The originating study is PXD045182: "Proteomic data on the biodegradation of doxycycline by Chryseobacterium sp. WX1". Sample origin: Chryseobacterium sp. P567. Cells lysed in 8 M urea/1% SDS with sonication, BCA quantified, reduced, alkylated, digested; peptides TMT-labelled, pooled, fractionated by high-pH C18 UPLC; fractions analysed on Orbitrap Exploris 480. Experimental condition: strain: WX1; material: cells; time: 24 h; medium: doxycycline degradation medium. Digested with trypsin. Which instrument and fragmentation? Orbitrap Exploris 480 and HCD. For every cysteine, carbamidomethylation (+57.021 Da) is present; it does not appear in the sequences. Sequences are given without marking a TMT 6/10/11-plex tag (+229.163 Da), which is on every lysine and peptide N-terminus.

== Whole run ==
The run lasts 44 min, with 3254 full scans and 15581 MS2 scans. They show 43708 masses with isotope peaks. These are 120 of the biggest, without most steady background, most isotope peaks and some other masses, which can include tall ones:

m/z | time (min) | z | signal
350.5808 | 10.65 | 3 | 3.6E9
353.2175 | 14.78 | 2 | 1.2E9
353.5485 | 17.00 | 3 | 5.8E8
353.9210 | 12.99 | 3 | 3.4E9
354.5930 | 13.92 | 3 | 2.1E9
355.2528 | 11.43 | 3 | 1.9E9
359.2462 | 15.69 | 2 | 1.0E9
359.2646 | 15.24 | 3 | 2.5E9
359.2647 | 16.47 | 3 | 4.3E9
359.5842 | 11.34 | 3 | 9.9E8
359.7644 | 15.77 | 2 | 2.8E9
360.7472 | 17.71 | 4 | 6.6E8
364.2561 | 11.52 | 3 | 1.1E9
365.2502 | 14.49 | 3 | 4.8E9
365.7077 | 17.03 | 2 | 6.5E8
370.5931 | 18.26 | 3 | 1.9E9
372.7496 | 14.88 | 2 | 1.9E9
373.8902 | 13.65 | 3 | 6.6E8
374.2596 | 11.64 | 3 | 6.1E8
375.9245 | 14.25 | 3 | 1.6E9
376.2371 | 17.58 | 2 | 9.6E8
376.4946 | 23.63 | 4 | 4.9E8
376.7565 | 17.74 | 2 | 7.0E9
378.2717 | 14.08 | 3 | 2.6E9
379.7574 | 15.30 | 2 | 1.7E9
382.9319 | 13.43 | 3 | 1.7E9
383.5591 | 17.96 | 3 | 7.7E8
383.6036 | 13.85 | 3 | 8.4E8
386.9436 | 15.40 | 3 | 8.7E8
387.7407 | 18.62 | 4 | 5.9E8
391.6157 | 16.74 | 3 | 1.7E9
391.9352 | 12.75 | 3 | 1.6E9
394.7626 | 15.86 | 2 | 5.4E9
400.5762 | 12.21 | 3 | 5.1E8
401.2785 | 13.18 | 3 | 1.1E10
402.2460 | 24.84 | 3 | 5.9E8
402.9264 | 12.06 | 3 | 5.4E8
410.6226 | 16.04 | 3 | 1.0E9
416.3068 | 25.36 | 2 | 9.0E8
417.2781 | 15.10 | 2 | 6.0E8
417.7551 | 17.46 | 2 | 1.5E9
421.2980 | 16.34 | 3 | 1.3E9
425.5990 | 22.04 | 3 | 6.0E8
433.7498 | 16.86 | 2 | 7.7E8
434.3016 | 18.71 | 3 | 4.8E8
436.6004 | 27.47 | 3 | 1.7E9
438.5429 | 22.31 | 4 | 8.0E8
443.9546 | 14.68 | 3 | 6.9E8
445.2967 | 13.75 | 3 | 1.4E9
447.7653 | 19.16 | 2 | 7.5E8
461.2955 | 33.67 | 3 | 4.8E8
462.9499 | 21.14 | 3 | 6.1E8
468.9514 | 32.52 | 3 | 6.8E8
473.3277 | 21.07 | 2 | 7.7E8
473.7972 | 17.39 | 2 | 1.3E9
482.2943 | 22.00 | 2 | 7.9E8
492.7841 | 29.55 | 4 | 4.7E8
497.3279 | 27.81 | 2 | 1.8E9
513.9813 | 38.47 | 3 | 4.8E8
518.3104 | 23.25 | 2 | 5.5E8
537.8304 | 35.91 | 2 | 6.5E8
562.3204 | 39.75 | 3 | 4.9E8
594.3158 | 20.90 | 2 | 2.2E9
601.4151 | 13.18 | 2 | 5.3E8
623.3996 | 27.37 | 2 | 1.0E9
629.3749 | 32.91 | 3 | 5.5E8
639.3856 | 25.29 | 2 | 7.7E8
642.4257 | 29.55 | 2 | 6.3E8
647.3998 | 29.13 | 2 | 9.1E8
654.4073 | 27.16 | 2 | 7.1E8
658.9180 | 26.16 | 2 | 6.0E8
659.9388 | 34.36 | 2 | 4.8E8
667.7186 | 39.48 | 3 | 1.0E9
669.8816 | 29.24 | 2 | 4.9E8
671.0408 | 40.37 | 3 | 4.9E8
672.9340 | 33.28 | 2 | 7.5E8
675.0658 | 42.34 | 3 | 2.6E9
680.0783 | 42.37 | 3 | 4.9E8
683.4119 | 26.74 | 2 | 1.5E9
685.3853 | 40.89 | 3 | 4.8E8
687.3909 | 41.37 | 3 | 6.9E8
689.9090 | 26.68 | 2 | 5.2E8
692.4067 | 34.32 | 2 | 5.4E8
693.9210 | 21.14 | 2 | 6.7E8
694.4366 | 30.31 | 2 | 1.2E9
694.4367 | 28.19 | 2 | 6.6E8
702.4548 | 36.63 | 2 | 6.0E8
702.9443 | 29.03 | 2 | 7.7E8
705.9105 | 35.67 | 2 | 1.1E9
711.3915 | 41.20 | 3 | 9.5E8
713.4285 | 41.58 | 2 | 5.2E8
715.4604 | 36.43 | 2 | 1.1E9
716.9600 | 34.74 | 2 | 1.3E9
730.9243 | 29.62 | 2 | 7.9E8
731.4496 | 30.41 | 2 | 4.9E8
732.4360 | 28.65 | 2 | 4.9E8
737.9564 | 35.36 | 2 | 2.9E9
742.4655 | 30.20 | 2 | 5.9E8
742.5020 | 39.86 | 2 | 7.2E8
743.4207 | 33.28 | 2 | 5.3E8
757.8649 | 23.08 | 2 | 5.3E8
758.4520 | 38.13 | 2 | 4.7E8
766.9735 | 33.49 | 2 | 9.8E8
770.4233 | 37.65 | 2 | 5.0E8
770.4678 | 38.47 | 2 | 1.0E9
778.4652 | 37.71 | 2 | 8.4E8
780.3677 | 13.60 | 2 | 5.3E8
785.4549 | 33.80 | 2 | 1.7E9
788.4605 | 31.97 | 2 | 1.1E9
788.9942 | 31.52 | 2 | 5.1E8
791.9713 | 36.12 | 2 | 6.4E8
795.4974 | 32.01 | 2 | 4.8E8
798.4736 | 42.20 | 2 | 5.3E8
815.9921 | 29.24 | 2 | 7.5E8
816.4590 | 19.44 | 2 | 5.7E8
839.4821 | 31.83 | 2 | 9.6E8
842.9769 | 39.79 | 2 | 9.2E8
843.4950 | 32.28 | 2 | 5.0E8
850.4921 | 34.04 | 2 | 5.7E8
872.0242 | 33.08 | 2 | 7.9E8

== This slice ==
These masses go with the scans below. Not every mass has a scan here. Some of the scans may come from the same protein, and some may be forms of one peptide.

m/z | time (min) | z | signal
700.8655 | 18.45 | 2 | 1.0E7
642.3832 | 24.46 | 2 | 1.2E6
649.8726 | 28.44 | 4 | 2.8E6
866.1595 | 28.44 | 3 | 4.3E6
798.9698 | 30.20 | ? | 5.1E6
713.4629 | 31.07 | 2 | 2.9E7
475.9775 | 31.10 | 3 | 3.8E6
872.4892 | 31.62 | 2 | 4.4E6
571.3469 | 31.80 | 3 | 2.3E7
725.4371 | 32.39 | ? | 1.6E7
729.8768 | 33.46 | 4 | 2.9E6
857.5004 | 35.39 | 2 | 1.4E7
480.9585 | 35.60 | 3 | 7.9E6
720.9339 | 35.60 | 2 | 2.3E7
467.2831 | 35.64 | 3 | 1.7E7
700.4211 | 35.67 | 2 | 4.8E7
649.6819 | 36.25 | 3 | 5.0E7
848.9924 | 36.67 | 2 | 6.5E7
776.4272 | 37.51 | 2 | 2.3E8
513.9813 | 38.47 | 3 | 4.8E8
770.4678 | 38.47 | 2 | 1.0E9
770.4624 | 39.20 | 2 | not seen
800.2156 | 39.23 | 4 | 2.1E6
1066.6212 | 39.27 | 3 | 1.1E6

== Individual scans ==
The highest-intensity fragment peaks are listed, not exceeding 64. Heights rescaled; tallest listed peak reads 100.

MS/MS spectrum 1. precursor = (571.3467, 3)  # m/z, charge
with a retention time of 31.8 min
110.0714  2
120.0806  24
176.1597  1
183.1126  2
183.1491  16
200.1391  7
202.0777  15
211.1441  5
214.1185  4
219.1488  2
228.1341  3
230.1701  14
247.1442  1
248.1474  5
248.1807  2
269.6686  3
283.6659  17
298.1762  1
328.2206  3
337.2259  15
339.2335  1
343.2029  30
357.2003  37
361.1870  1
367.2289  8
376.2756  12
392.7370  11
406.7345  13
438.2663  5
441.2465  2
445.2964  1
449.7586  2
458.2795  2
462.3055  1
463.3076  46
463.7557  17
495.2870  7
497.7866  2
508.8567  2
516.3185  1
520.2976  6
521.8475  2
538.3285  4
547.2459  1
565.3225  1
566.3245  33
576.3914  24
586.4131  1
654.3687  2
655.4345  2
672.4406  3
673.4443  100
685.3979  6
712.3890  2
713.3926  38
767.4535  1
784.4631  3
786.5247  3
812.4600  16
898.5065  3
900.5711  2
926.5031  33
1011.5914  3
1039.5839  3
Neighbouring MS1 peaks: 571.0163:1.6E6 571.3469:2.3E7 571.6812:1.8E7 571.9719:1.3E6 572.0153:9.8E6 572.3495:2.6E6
Ions assigned: 376.28 -> y1 +K | 463.31 -> y2 +S | 576.39 -> y3 +I | 673.44 -> y4 +P | 337.23 -> y4++ | 786.52 -> y5 +I | 900.57 -> y6 +N | 367.23 -> b1 +H | 438.27 -> b2 +A | 495.29 -> b3 +G | 248.15 -> b3++ | 566.32 -> b4 +A | 283.67 -> b4++ | 713.39 -> b5 +F | 357.20 -> b5++ | 812.46 -> b6 +V | 406.73 -> b6++ | 926.50 -> b7 +N | 463.76 -> b7++ | 1039.58 -> b8 +I | 520.30 -> b8++ | 445.30 -> y2-H2O | 655.43 -> y4-H2O | 328.22 -> y4-H2O++ | 339.23 -> a1 | 538.33 -> a4 | 685.40 -> a5 | 784.46 -> a6 | 898.51 -> a7 | 1011.59 -> a8 | 183.15 -> int(IP-CO) | 200.14 -> int(NI-CO) | 211.14 -> int(IP) | 214.12 -> int(VN) | 219.15 -> int(FV-CO) | 228.13 -> int(NI) | 247.14 -> int(FV) | 298.18 -> int(PIS) | 361.19 -> int(FVN) | 110.07 -> Imm-H | 120.08 -> Imm-F | 230.17 -> intact tag
Peptide matches:
1. HAGAFVNIPISK [0.50]
2. HAGAFVNIPLSK [0.50]
Mass alone cannot separate the I and L versions.
From: PorT family protein (EU348_10875, A0A411DMS7, Chryseobacterium indologenes)

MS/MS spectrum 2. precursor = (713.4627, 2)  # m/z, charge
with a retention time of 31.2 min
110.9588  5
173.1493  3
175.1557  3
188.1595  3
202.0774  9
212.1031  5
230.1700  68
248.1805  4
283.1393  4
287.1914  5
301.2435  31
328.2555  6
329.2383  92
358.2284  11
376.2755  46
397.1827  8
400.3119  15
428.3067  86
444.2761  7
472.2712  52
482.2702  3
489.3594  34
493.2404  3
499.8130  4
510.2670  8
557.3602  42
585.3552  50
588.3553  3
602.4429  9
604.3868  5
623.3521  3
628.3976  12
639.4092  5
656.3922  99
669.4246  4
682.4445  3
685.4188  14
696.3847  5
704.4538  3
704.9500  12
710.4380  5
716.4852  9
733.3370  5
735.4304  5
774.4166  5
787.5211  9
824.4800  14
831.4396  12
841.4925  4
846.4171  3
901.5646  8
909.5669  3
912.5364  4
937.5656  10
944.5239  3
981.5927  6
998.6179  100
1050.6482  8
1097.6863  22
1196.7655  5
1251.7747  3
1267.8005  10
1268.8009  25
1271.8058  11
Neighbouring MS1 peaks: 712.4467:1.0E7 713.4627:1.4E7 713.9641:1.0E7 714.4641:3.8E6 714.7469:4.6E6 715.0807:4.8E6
Ions assigned: 376.28 -> y1 +K | 489.36 -> y2 +I | 602.44 -> y3 +I | 716.49 -> y4 +N | 787.52 -> y5 +A | 901.56 -> y6 +N | 998.62 -> y7 +P | 499.81 -> y7++ | 1097.69 -> y8 +V | 329.24 -> b1 +V | 428.31 -> b2 +V | 710.44 -> b5 +PNA | 824.48 -> b6 +N | 937.57 -> b7 +I | 1050.65 -> b8 +I | 981.59 -> y7-NH3 | 301.24 -> a1 | 400.31 -> a2 | 682.44 -> a5 | 909.57 -> a7 | 704.45 -> precursor-H2O++ | 704.95 -> precursor-NH3++ | 212.10 -> int(PN) | 283.14 -> int(PNA) | 397.18 -> int(PNAN) | 510.27 -> int(PNANI) | 623.35 -> int(PNANII) | 230.17 -> intact tag
Peptide matches:
1. VVPNANIIK [0.99]
From: N5-carboxyaminoimidazole ribonucleotide synthase (purK, A0A411DIV0, Chryseobacterium indologenes)

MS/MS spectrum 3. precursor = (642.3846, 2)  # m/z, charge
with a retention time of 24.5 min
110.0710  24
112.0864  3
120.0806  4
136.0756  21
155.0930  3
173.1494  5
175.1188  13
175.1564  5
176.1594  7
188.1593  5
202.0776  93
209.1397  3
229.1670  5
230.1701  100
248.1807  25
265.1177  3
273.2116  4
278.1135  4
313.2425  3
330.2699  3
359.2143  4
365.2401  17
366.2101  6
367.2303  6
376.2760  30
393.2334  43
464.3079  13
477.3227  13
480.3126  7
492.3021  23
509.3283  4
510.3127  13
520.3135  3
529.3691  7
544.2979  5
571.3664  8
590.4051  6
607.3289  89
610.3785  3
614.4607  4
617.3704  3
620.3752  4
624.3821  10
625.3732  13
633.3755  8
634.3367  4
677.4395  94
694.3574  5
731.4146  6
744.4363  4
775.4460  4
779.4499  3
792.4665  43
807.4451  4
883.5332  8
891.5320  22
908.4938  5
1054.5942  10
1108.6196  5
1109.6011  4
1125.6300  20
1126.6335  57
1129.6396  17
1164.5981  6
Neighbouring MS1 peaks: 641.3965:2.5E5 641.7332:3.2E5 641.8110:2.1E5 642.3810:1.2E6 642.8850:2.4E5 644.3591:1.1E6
Ions assigned: 376.28 -> y1 +K | 477.32 -> y2 +T | 590.41 -> y3 +L | 677.44 -> y4 +S | 792.47 -> y5 +N[Deamidated] | 891.53 -> y6 +V | 393.23 -> b1 +Y | 492.30 -> b2 +V | 607.33 -> b3 +N[Deamidated] | 694.36 -> b4 +S | 807.45 -> b5 +L | 908.49 -> b6 +T | 775.45 -> y5-NH3 | 365.24 -> a1 | 464.31 -> a2 | 779.45 -> a5 | 633.38 -> precursor-H2O++ | 136.08 -> Imm-Y | 230.17 -> intact tag
Peptide matches:
1. YVN[Deamidated]SLTK [0.99]
From: PorT family protein (EU348_10875, A0A411DMS7, Chryseobacterium indologenes)

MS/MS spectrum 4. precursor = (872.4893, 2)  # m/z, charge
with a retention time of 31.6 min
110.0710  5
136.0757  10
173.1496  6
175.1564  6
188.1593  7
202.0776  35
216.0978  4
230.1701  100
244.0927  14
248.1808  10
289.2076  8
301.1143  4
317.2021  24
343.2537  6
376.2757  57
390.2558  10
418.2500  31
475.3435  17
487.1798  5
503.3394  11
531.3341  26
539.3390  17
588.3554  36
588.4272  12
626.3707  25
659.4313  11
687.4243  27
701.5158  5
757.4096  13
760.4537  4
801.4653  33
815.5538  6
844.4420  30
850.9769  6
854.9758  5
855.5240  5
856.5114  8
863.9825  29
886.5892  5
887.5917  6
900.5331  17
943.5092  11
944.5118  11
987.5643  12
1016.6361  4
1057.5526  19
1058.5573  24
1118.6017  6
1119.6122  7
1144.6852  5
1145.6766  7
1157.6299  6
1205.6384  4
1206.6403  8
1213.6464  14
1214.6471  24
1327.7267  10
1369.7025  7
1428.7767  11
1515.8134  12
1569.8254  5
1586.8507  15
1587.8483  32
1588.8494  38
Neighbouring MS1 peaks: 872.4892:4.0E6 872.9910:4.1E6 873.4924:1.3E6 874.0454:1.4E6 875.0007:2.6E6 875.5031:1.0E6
Ions assigned: 376.28 -> y1 +K | 539.34 -> y2 +Y | 626.37 -> y3 +S | 757.41 -> y4 +M | 844.44 -> y5 +S | 943.51 -> y6 +V | 1057.55 -> y7 +N | 1213.65 -> y9 +GV | 317.20 -> b1 +S | 418.25 -> b2 +T | 531.33 -> b3 +L | 588.36 -> b4 +G | 687.42 -> b5 +V | 801.47 -> b6 +N | 900.53 -> b7 +V | 987.56 -> b8 +S | 1118.60 -> b9 +M | 1205.64 -> b10 +S | 289.21 -> a1 | 390.26 -> a2 | 503.34 -> a3 | 659.43 -> a5 | 863.98 -> precursor-NH3++ | 136.08 -> Imm-Y | 230.17 -> intact tag | 944.51 -> y6 isotope | 1058.56 -> y7 isotope | 1119.61 -> b9 isotope
Peptide matches:
1. STLGVNVSMSYK [0.99]
From: SusC/RagA family TonB-linked outer membrane protein (EU348_03050, A0A411DIJ2, Chryseobacterium indologenes)

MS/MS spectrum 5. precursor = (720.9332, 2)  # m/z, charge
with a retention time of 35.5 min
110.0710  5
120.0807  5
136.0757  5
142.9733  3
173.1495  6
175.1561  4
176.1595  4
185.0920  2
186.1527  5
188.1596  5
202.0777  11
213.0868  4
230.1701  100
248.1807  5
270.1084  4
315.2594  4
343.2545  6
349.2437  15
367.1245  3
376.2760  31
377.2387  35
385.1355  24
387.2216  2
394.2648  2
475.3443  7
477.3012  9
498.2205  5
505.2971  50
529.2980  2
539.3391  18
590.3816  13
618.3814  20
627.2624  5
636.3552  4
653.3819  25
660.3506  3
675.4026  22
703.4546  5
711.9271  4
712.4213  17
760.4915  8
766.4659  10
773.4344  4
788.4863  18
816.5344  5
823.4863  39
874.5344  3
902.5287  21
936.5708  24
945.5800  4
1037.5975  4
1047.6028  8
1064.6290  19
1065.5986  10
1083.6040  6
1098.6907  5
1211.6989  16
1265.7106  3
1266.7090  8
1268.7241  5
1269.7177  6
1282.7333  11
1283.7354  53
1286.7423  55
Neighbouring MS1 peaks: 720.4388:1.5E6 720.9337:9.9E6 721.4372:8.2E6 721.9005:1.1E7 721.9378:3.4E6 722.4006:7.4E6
Ions assigned: 376.28 -> y1 +K | 539.34 -> y2 +Y | 653.38 -> y3 +N | 766.47 -> y4 +L | 823.49 -> y5 +G | 936.57 -> y6 +L | 1064.63 -> y7 +Q | 377.24 -> b1 +F | 505.30 -> b2 +Q | 618.38 -> b3 +L | 675.40 -> b4 +G | 788.49 -> b5 +L | 902.53 -> b6 +N | 1065.60 -> b7 +Y | 636.36 -> y3-NH3 | 349.24 -> a1 | 477.30 -> a2 | 590.38 -> a3 | 760.49 -> a5 | 874.53 -> a6 | 1037.60 -> a7 | 711.93 -> precursor-H2O++ | 712.42 -> precursor-NH3++ | 120.08 -> Imm-F | 136.08 -> Imm-Y | 230.17 -> intact tag
Peptide matches:
1. FQLGLNYK [0.99]
From: PorT family protein (EU348_10875, A0A411DMS7, Chryseobacterium indologenes)

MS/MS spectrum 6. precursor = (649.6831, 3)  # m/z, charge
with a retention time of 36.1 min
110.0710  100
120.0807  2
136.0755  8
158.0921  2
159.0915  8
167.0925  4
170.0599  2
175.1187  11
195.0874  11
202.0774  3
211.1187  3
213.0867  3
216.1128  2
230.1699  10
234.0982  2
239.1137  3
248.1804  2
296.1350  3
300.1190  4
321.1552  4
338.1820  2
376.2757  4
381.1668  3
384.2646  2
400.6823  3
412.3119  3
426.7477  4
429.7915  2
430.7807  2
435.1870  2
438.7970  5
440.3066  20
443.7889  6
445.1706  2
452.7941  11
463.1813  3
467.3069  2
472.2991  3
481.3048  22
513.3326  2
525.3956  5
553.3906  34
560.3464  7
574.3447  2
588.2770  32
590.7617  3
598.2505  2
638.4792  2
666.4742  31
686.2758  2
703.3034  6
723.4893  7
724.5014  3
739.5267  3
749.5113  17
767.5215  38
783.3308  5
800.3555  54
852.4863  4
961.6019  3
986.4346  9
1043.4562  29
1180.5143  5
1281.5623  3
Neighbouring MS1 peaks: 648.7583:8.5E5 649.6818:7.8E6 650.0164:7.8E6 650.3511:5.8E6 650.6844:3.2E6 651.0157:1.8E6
Ions assigned: 175.12 -> y1 +R | 338.18 -> y2 +Y | 588.28 -> y4 +SY | 703.30 -> y5 +D | 800.36 -> y6 +P | 400.68 -> y6++ | 986.43 -> y7 +W | 1043.46 -> y8 +G | 1180.51 -> y9 +H | 590.76 -> y9++ | 1281.56 -> y10 +T | 440.31 -> b2 +PL | 553.39 -> b3 +I | 666.47 -> b4 +L | 767.52 -> b5 +T | 452.79 -> b6++ +H | 961.60 -> b7 +G | 481.30 -> b7++ | 574.34 -> b8++ +W | 158.09 -> y1-NH3 | 321.16 -> y2-NH3 | 686.28 -> y5-NH3 | 783.33 -> y6-NH3 | 749.51 -> b5-H2O | 443.79 -> b6-H2O++ | 472.30 -> b7-H2O++ | 412.31 -> a2 | 525.40 -> a3 | 638.48 -> a4 | 739.53 -> a5 | 167.09 -> int(HG-CO) | 195.09 -> int(HG) | 211.12 -> int(TH-CO) | 213.09 -> int(PD) | 239.11 -> int(TH) | 296.14 -> int(THG) | 300.12 -> int(PDS) | 381.17 -> int(HGW) | 463.18 -> int(PDSY) | 110.07 -> Imm-H | 136.08 -> Imm-Y | 159.09 -> Imm-W | 230.17 -> intact tag
Peptide matches:
1. PLILTHGWPDSYYR [0.99]
From: Epoxide hydrolase (EU348_21890, A0A411DTJ2, Chryseobacterium indologenes)

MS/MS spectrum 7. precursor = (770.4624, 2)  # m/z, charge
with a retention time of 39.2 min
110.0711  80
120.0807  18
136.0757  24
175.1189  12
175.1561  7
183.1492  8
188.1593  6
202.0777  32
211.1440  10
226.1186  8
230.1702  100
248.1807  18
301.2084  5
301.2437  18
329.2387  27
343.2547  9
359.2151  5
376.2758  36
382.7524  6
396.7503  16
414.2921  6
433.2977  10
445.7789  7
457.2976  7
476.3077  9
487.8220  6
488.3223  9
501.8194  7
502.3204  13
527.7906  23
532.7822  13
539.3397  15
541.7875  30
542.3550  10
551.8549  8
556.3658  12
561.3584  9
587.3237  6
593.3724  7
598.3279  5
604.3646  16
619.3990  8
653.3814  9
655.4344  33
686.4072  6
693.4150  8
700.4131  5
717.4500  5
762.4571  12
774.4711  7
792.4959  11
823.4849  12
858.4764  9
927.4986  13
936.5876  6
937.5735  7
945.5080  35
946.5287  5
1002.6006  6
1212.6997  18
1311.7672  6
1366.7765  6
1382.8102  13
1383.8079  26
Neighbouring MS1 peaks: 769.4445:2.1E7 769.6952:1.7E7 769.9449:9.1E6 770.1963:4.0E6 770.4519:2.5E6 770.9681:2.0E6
Against scan 5, the neutral mass is about 99.06 Da heavier. The peaks in common include that scan's y1, y2, y3 and y5. Shifted by that mass: scan 5's b1 to 476.31 (b2 here), b2 to 604.36 (b3 here), b3 to 717.45 (b4 here), b4 to 774.47 (b5 here).
Ions assigned: 376.28 -> y1 +K | 539.34 -> y2 +Y | 653.38 -> y3 +N | 823.48 -> y5 +GL | 329.24 -> b1 +V | 476.31 -> b2 +F | 604.36 -> b3 +Q | 717.45 -> b4 +L | 774.47 -> b5 +G | 301.24 -> a1 | 120.08 -> Imm-F | 136.08 -> Imm-Y | 230.17 -> intact tag
Peptide matches:
1. VFQLGLNYK [0.90]
From: PorT family protein (EU348_10875, A0A411DMS7, Chryseobacterium indologenes)

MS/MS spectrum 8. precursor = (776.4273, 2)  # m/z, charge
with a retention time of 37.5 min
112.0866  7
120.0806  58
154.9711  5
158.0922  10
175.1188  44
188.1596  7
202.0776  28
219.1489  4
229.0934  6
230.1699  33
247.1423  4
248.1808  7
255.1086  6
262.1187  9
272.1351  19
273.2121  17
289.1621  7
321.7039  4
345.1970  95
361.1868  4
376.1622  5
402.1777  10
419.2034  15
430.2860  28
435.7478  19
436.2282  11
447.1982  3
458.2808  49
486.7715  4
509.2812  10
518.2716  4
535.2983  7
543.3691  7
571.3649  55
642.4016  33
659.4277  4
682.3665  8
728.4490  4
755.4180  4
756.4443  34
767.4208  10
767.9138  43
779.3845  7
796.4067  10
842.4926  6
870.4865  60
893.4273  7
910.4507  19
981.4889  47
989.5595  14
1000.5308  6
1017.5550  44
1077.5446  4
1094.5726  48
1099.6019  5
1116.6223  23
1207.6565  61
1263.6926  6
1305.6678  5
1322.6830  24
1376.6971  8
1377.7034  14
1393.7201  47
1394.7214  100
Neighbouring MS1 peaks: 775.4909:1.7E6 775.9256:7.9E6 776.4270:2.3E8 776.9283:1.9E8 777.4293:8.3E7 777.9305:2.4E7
Ions assigned: 175.12 -> y1 +R | 289.16 -> y2 +N | 436.23 -> y3 +F | 535.30 -> y4 +V | 682.37 -> y5 +F | 796.41 -> y6 +N | 910.45 -> y7 +N | 981.49 -> y8 +A | 1094.57 -> y9 +L | 1207.66 -> y10 +I | 345.20 -> b1 +D | 458.28 -> b2 +I | 571.36 -> b3 +L | 642.40 -> b4 +A | 756.44 -> b5 +N | 870.49 -> b6 +N | 1017.56 -> b7 +F | 1116.62 -> b8 +V | 1263.69 -> b9 +F | 158.09 -> y1-NH3 | 272.14 -> y2-NH3 | 419.20 -> y3-NH3 | 518.27 -> y4-NH3 | 779.38 -> y6-NH3 | 893.43 -> y7-NH3 | 1077.54 -> y9-NH3 | 1000.53 -> b7-NH3 | 1099.60 -> b8-NH3 | 430.29 -> a2 | 543.37 -> a3 | 728.45 -> a5 | 842.49 -> a6 | 989.56 -> a7 | 767.42 -> precursor-H2O++ | 767.91 -> precursor-NH3++ | 219.15 -> int(FV-CO) | 229.09 -> int(NN) | 247.14 -> int(FV) | 262.12 -> int(NF) | 361.19 -> int(NFV) | 376.16 -> int(NNF) | 447.20 -> int(ANNF) | 112.09 -> Imm-R-NH3 | 120.08 -> Imm-F | 230.17 -> intact tag
Peptide matches:
1. DILANNFVFNR [0.99]
From: a variant or close relative of Gliding motility associated protien GldN (SAMN05421785_10533, A0A1N7NR89, Chryseobacterium gambrini)

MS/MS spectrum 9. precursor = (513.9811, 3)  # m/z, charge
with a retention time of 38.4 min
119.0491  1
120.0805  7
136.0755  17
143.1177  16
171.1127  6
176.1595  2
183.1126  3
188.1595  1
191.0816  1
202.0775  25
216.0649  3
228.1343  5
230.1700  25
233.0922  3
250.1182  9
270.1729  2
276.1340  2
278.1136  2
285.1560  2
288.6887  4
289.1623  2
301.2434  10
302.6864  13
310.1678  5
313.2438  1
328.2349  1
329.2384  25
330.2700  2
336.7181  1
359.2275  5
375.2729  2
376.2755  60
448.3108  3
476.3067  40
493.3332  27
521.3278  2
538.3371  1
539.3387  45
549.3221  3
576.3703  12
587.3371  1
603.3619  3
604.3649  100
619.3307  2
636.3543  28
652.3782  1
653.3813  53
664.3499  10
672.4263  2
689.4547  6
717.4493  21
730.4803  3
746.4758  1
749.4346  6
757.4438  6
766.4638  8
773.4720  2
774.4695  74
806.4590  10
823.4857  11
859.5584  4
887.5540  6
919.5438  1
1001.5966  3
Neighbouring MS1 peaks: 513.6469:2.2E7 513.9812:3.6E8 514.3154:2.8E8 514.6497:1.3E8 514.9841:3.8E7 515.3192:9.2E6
Same neutral mass as scan 7, at another charge. Recurring here: that scan's b2, b3, b4, b5, y1, y2, y3 and y5.
Ions assigned: 376.28 -> y1 +K | 539.34 -> y2 +Y | 270.17 -> y2++ | 653.38 -> y3 +N | 766.46 -> y4 +L | 823.49 -> y5 +G | 329.24 -> b1 +V | 476.31 -> b2 +F | 604.36 -> b3 +Q | 717.45 -> b4 +L | 774.47 -> b5 +G | 887.55 -> b6 +L | 1001.60 -> b7 +N | 521.33 -> y2-H2O | 636.35 -> y3-NH3 | 749.43 -> y4-NH3 | 806.46 -> y5-NH3 | 919.54 -> y6-NH3 | 587.34 -> b3-NH3 | 757.44 -> b5-NH3 | 301.24 -> a1 | 448.31 -> a2 | 576.37 -> a3 | 689.45 -> a4 | 746.48 -> a5 | 859.56 -> a6 | 143.12 -> int(LG-CO) | 171.11 -> int(LG) | 228.13 -> int(LN) | 250.12 -> int(NY-CO) | 276.13 -> int(FQ) | 278.11 -> int(NY) | 285.16 -> int(GLN) | 120.08 -> Imm-F | 136.08 -> Imm-Y | 230.17 -> intact tag
Peptide matches:
1. VFQLGLNYK [0.99]
From: PorT family protein (EU348_10875, A0A411DMS7, Chryseobacterium indologenes)

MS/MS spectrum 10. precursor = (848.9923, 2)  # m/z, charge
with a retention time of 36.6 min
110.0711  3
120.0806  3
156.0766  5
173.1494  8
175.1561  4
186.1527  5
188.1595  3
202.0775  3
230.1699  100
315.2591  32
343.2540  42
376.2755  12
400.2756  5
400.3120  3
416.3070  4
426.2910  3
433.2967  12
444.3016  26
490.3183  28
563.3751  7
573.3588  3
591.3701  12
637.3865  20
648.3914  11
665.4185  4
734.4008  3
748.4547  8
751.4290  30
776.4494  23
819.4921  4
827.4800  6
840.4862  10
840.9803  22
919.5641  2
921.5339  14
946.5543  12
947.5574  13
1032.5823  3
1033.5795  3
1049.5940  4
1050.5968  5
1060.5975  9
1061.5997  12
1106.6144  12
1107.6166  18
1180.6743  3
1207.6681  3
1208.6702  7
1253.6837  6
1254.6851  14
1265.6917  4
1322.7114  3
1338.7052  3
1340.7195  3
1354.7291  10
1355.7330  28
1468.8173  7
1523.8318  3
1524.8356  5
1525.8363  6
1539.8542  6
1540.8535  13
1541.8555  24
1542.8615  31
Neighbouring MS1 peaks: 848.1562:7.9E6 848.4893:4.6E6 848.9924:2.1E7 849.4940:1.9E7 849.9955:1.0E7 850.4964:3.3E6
Ions assigned: 376.28 -> y1 +K | 433.30 -> y2 +G | 490.32 -> y3 +G | 637.39 -> y4 +F | 751.43 -> y5 +N | 921.53 -> y7 +AV | 1049.59 -> y8 +Q | 1106.61 -> y9 +G | 1253.68 -> y10 +F | 1354.73 -> y11 +T | 343.25 -> b1 +I | 444.30 -> b2 +T | 591.37 -> b3 +F | 648.39 -> b4 +G | 776.45 -> b5 +Q | 946.55 -> b7 +AV | 1060.60 -> b8 +N | 1207.67 -> b9 +F | 734.40 -> y5-NH3 | 426.29 -> b2-H2O | 573.36 -> b3-H2O | 315.26 -> a1 | 416.31 -> a2 | 563.38 -> a3 | 748.45 -> a5 | 840.49 -> precursor-NH3++ | 120.08 -> Imm-F | 230.17 -> intact tag | 947.56 -> b7 isotope | 1050.60 -> y8 isotope
Peptide matches:
1. ITFGQAVNFGGK [0.99]
From: DUF2911 domain-containing protein (EU348_07165, A0A411DKR6, Chryseobacterium indologenes)

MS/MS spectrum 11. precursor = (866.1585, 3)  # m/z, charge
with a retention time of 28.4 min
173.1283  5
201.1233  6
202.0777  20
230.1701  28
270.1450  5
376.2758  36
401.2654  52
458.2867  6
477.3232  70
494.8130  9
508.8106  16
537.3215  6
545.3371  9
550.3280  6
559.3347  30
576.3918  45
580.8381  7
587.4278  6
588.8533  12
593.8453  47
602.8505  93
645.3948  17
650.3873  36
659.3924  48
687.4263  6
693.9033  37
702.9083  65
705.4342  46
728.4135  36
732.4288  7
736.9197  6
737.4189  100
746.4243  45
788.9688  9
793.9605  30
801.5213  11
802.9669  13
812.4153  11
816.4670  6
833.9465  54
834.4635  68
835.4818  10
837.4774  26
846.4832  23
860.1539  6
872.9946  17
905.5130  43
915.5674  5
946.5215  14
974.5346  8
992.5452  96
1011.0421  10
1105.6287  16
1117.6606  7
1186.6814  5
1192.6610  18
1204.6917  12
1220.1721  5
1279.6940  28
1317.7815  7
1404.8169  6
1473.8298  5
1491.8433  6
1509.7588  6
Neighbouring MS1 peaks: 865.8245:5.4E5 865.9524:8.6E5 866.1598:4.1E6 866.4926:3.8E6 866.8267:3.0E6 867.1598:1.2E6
Ions assigned: 376.28 -> y1 +K | 477.32 -> y2 +T | 576.39 -> y3 +V | 705.43 -> y4 +E | 905.51 -> y6 +AE | 992.55 -> y7 +S | 1105.63 -> y8 +I | 1192.66 -> y9 +S | 1279.69 -> y10 +S | 587.43 -> b1 +K | 801.52 -> b3 +VD | 401.27 -> b3++ | 915.57 -> b4 +N | 458.29 -> b4++ | 508.81 -> b5++ +T | 1117.66 -> b6 +T | 559.33 -> b6++ | 1204.69 -> b7 +S | 602.85 -> b7++ | 1317.78 -> b8 +I | 659.39 -> b8++ | 1404.82 -> b9 +S | 702.91 -> b9++ | 1491.84 -> b10 +S | 746.42 -> b10++ | 802.97 -> b11++ +I | 846.48 -> b12++ +S | 946.52 -> b14++ +AE | 1011.04 -> b15++ +E | 687.43 -> y4-H2O | 816.47 -> y5-H2O | 974.53 -> y7-H2O | 550.33 -> b6-H2O++ | 1186.68 -> b7-H2O | 593.85 -> b7-H2O++ | 650.39 -> b8-H2O++ | 693.90 -> b9-H2O++ | 1473.83 -> b10-H2O | 737.42 -> b10-H2O++ | 793.96 -> b11-H2O++ | 837.48 -> b12-H2O++ | 872.99 -> b13-H2O++ | 860.15 -> precursor-H2O+++ | 173.13 -> int(SI-CO) | 201.12 -> int(SI) | 230.17 -> intact tag
Peptide matches:
1. KVDNTTSISSISAEEVTK [0.99]
From: SusC/RagA family TonB-linked outer membrane protein (EU348_03050, A0A411DIJ2, Chryseobacterium indologenes)

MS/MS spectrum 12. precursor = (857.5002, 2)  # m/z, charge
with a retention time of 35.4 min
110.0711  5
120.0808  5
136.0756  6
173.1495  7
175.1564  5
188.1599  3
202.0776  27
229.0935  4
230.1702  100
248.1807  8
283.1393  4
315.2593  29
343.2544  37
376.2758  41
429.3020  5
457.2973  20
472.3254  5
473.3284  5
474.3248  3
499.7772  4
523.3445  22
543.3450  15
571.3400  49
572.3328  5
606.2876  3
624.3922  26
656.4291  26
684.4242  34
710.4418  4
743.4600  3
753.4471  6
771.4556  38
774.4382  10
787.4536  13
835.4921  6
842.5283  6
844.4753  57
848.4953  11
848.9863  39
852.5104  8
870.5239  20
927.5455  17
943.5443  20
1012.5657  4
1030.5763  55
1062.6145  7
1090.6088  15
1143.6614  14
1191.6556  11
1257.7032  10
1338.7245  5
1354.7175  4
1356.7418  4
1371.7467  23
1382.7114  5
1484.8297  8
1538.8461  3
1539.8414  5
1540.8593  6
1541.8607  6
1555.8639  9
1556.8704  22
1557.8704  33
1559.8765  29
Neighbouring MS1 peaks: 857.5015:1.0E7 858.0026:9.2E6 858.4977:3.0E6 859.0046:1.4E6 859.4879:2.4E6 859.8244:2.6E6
Ions assigned: 376.28 -> y1 +K | 523.34 -> y2 +F | 624.39 -> y3 +T | 787.45 -> y4 +Y | 844.48 -> y5 +G | 943.54 -> y6 +V | 1030.58 -> y7 +S | 1143.66 -> y8 +I | 572.33 -> y8++ | 1257.70 -> y9 +N | 1371.75 -> y10 +N | 343.25 -> b1 +I | 457.30 -> b2 +N | 571.34 -> b3 +N | 684.42 -> b4 +I | 771.46 -> b5 +S | 870.52 -> b6 +V | 927.55 -> b7 +G | 1090.61 -> b8 +Y | 1191.66 -> b9 +T | 1338.72 -> b10 +F | 1012.57 -> y7-H2O | 1354.72 -> y10-NH3 | 753.45 -> b5-H2O | 852.51 -> b6-H2O | 315.26 -> a1 | 429.30 -> a2 | 543.35 -> a3 | 656.43 -> a4 | 743.46 -> a5 | 842.53 -> a6 | 1062.61 -> a8 | 848.50 -> precursor-H2O++ | 848.99 -> precursor-NH3++ | 229.09 -> int(NN) | 120.08 -> Imm-F | 136.08 -> Imm-Y | 230.17 -> intact tag
Peptide matches:
1. INNISVGYTFK [0.99]
From: SusC/RagA family TonB-linked outer membrane protein (EU348_03050, A0A411DIJ2, Chryseobacterium indologenes)

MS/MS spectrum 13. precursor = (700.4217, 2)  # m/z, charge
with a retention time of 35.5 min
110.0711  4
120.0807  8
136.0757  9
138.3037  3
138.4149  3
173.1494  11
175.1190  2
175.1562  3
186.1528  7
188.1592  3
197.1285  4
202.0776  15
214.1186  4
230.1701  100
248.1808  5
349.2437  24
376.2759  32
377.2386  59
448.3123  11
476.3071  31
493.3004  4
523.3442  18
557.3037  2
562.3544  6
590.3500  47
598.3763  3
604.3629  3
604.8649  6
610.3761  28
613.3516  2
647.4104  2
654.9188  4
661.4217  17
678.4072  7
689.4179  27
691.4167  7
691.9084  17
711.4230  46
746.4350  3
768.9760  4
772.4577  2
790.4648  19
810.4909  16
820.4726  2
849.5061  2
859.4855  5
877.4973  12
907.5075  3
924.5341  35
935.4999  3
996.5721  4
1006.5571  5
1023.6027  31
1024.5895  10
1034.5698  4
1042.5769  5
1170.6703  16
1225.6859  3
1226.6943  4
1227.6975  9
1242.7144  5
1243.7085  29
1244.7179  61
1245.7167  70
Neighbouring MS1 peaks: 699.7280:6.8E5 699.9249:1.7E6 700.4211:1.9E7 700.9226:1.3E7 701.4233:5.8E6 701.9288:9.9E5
Ions assigned: 376.28 -> y1 +K | 523.34 -> y2 +F | 610.38 -> y3 +S | 711.42 -> y4 +T | 810.49 -> y5 +V | 924.53 -> y6 +N | 1023.60 -> y7 +V | 377.24 -> b1 +F | 476.31 -> b2 +V | 590.35 -> b3 +N | 689.42 -> b4 +V | 790.46 -> b5 +T | 877.50 -> b6 +S | 907.51 -> y6-NH3 | 772.46 -> b5-H2O | 859.49 -> b6-H2O | 1006.56 -> b7-H2O | 349.24 -> a1 | 448.31 -> a2 | 562.35 -> a3 | 661.42 -> a4 | 849.51 -> a6 | 691.42 -> precursor-H2O++ | 691.91 -> precursor-NH3++ | 214.12 -> int(VN) | 120.08 -> Imm-F | 230.17 -> intact tag
Peptide matches:
1. FVNVTSFK [0.99]
From: Epoxide hydrolase (EU348_21890, A0A411DTJ2, Chryseobacterium indologenes)

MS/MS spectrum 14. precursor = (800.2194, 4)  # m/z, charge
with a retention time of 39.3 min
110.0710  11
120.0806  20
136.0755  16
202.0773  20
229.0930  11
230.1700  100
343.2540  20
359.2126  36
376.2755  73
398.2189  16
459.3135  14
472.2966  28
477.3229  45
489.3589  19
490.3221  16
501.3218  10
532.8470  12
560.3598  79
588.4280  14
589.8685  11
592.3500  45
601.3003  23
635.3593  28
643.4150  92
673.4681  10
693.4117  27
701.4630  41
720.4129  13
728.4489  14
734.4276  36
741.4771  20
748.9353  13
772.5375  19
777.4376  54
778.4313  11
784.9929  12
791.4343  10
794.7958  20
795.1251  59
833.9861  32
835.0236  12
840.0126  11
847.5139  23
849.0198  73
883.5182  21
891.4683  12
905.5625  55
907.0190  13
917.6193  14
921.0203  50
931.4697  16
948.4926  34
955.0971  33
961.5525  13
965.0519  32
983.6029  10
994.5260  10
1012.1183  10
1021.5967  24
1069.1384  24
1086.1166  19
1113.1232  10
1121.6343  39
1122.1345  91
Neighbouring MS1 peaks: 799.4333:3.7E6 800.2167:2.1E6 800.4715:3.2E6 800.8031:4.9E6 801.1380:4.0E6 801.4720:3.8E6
Ions assigned: 376.28 -> y1 +K | 477.32 -> y2 +T | 592.35 -> y3 +D | 720.41 -> y4 +Q | 891.47 -> y6 +NG | 948.49 -> y7 +G | 343.25 -> b1 +L | 501.32 -> b3 +AS | 728.45 -> b5 +IN | 643.42 -> b8++ +LSK | 741.48 -> b10++ +PV | 784.99 -> b11++ +S | 849.02 -> b12++ +Q | 905.56 -> b13++ +I | 955.10 -> b14++ +V | 983.60 -> b15++ +G | 1012.12 -> b16++ +G | 1069.14 -> b17++ +N | 459.31 -> y2-H2O | 931.47 -> y7-NH3 | 840.01 -> b12-H2O++ | 229.09 -> int(GGN) | 230.17 -> intact tag
Peptide matches:
1. LASINLSKPVSQIVGGNLGNGQDTK [0.99]
From: SusC/RagA family TonB-linked outer membrane protein (EU348_03050, A0A411DIJ2, Chryseobacterium indologenes)

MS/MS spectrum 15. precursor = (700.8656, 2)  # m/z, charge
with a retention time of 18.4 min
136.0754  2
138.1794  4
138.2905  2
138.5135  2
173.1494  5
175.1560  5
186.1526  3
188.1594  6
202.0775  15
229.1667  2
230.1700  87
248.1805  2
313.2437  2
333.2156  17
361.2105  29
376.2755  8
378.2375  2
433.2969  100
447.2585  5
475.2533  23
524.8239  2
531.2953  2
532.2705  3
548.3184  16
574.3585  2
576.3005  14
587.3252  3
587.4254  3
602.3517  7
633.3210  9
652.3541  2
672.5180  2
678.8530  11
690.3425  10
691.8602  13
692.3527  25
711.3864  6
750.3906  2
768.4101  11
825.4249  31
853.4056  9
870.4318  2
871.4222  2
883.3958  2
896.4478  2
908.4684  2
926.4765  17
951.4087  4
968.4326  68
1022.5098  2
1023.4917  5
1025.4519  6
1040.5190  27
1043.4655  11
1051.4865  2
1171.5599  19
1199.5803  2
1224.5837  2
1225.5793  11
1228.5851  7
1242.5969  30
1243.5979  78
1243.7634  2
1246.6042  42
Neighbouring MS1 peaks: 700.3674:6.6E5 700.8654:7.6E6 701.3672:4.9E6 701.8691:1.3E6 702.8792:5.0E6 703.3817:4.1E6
Ions assigned: 376.28 -> y1 +K | 433.30 -> y2 +G | 548.32 -> y3 +D | 711.39 -> y4 +Y | 768.41 -> y5 +G | 825.42 -> y6 +G | 926.48 -> y7 +T | 1040.52 -> y8 +N | 361.21 -> b1 +M | 475.25 -> b2 +N | 576.30 -> b3 +T | 633.32 -> b4 +G | 690.34 -> b5 +G | 853.41 -> b6 +Y | 968.43 -> b7 +D | 1025.45 -> b8 +G | 531.30 -> y3-NH3 | 750.39 -> y5-H2O | 908.47 -> y7-H2O | 1022.51 -> y8-H2O | 1023.49 -> y8-NH3 | 951.41 -> b7-NH3 | 333.22 -> a1 | 447.26 -> a2 | 691.86 -> precursor-H2O++ | 692.35 -> precursor-NH3++ | 136.08 -> Imm-Y | 230.17 -> intact tag
Peptide matches:
1. MNTGGYDGK [0.99]
From: N5-carboxyaminoimidazole ribonucleotide synthase (purK, A0A411DIV0, Chryseobacterium indologenes)

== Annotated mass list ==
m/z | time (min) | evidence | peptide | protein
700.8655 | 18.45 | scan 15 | MNTGGYDGK | purK
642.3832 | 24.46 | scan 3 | YVN[Deamidated]SLTK | PorT family protein (A0A411DMS7)
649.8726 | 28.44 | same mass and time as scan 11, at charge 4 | KVDNTTSISSISAEEVTK | SusC/RagA family TonB-linked outer membrane protein (A0A411DIJ2)
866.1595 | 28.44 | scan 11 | KVDNTTSISSISAEEVTK | SusC/RagA family TonB-linked outer membrane protein (A0A411DIJ2)
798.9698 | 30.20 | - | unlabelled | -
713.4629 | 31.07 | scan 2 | VVPNANIIK | purK
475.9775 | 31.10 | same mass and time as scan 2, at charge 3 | VVPNANIIK | purK
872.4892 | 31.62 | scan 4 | STLGVNVSMSYK | SusC/RagA family TonB-linked outer membrane protein (A0A411DIJ2)
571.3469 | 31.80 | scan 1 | HAGAFVNIPISK (I or L uncertain) | PorT family protein (A0A411DMS7)
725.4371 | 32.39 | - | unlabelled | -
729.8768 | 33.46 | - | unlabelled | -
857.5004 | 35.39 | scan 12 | INNISVGYTFK | SusC/RagA family TonB-linked outer membrane protein (A0A411DIJ2)
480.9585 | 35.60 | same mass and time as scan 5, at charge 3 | FQLGLNYK | PorT family protein (A0A411DMS7)
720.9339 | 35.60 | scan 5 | FQLGLNYK | PorT family protein (A0A411DMS7)
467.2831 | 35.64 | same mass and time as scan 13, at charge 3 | FVNVTSFK | Epoxide hydrolase (A0A411DTJ2)
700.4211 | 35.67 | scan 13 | FVNVTSFK | Epoxide hydrolase (A0A411DTJ2)
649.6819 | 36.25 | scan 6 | PLILTHGWPDSYYR | Epoxide hydrolase (A0A411DTJ2)
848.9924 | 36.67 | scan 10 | ITFGQAVNFGGK | DUF2911 domain-containing protein (A0A411DKR6)
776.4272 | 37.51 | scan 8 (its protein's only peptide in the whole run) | DILANNFVFNR | a variant or close relative of Gliding motility associated protien GldN (A0A1N7NR89) (rests on one peptide)
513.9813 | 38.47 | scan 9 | VFQLGLNYK | PorT family protein (A0A411DMS7)
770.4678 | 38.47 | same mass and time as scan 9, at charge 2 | VFQLGLNYK | PorT family protein (A0A411DMS7)
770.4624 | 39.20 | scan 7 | VFQLGLNYK | PorT family protein (A0A411DMS7)
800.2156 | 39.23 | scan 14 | LASINLSKPVSQIVGGNLGNGQDTK | SusC/RagA family TonB-linked outer membrane protein (A0A411DIJ2)
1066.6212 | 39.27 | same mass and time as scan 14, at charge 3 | LASINLSKPVSQIVGGNLGNGQDTK | SusC/RagA family TonB-linked outer membrane protein (A0A411DIJ2)

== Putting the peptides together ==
- Scans 1, 3, 5, 7 and 9: 4 peptides of PorT family protein (EU348_10875, A0A411DMS7, Chryseobacterium indologenes). These scans cover residues 70-81, 210-216 and 230-238 of its 239 residues.
- Scans 2 and 15: 2 peptides of N5-carboxyaminoimidazole ribonucleotide synthase (purK, A0A411DIV0, Chryseobacterium indologenes). These scans cover residues 86-94 and 136-144 of its 370 residues.
- Scans 4, 11, 12 and 14: 4 peptides of SusC/RagA family TonB-linked outer membrane protein (EU348_03050, A0A411DIJ2, Chryseobacterium indologenes). These scans cover residues 48-65, 706-730, 787-798 and 869-879 of its 949 residues.
- Scans 6 and 13: 2 peptides of Epoxide hydrolase (EU348_21890, A0A411DTJ2, Chryseobacterium indologenes). These scans cover residues 92-105 and 333-340 of its 369 residues.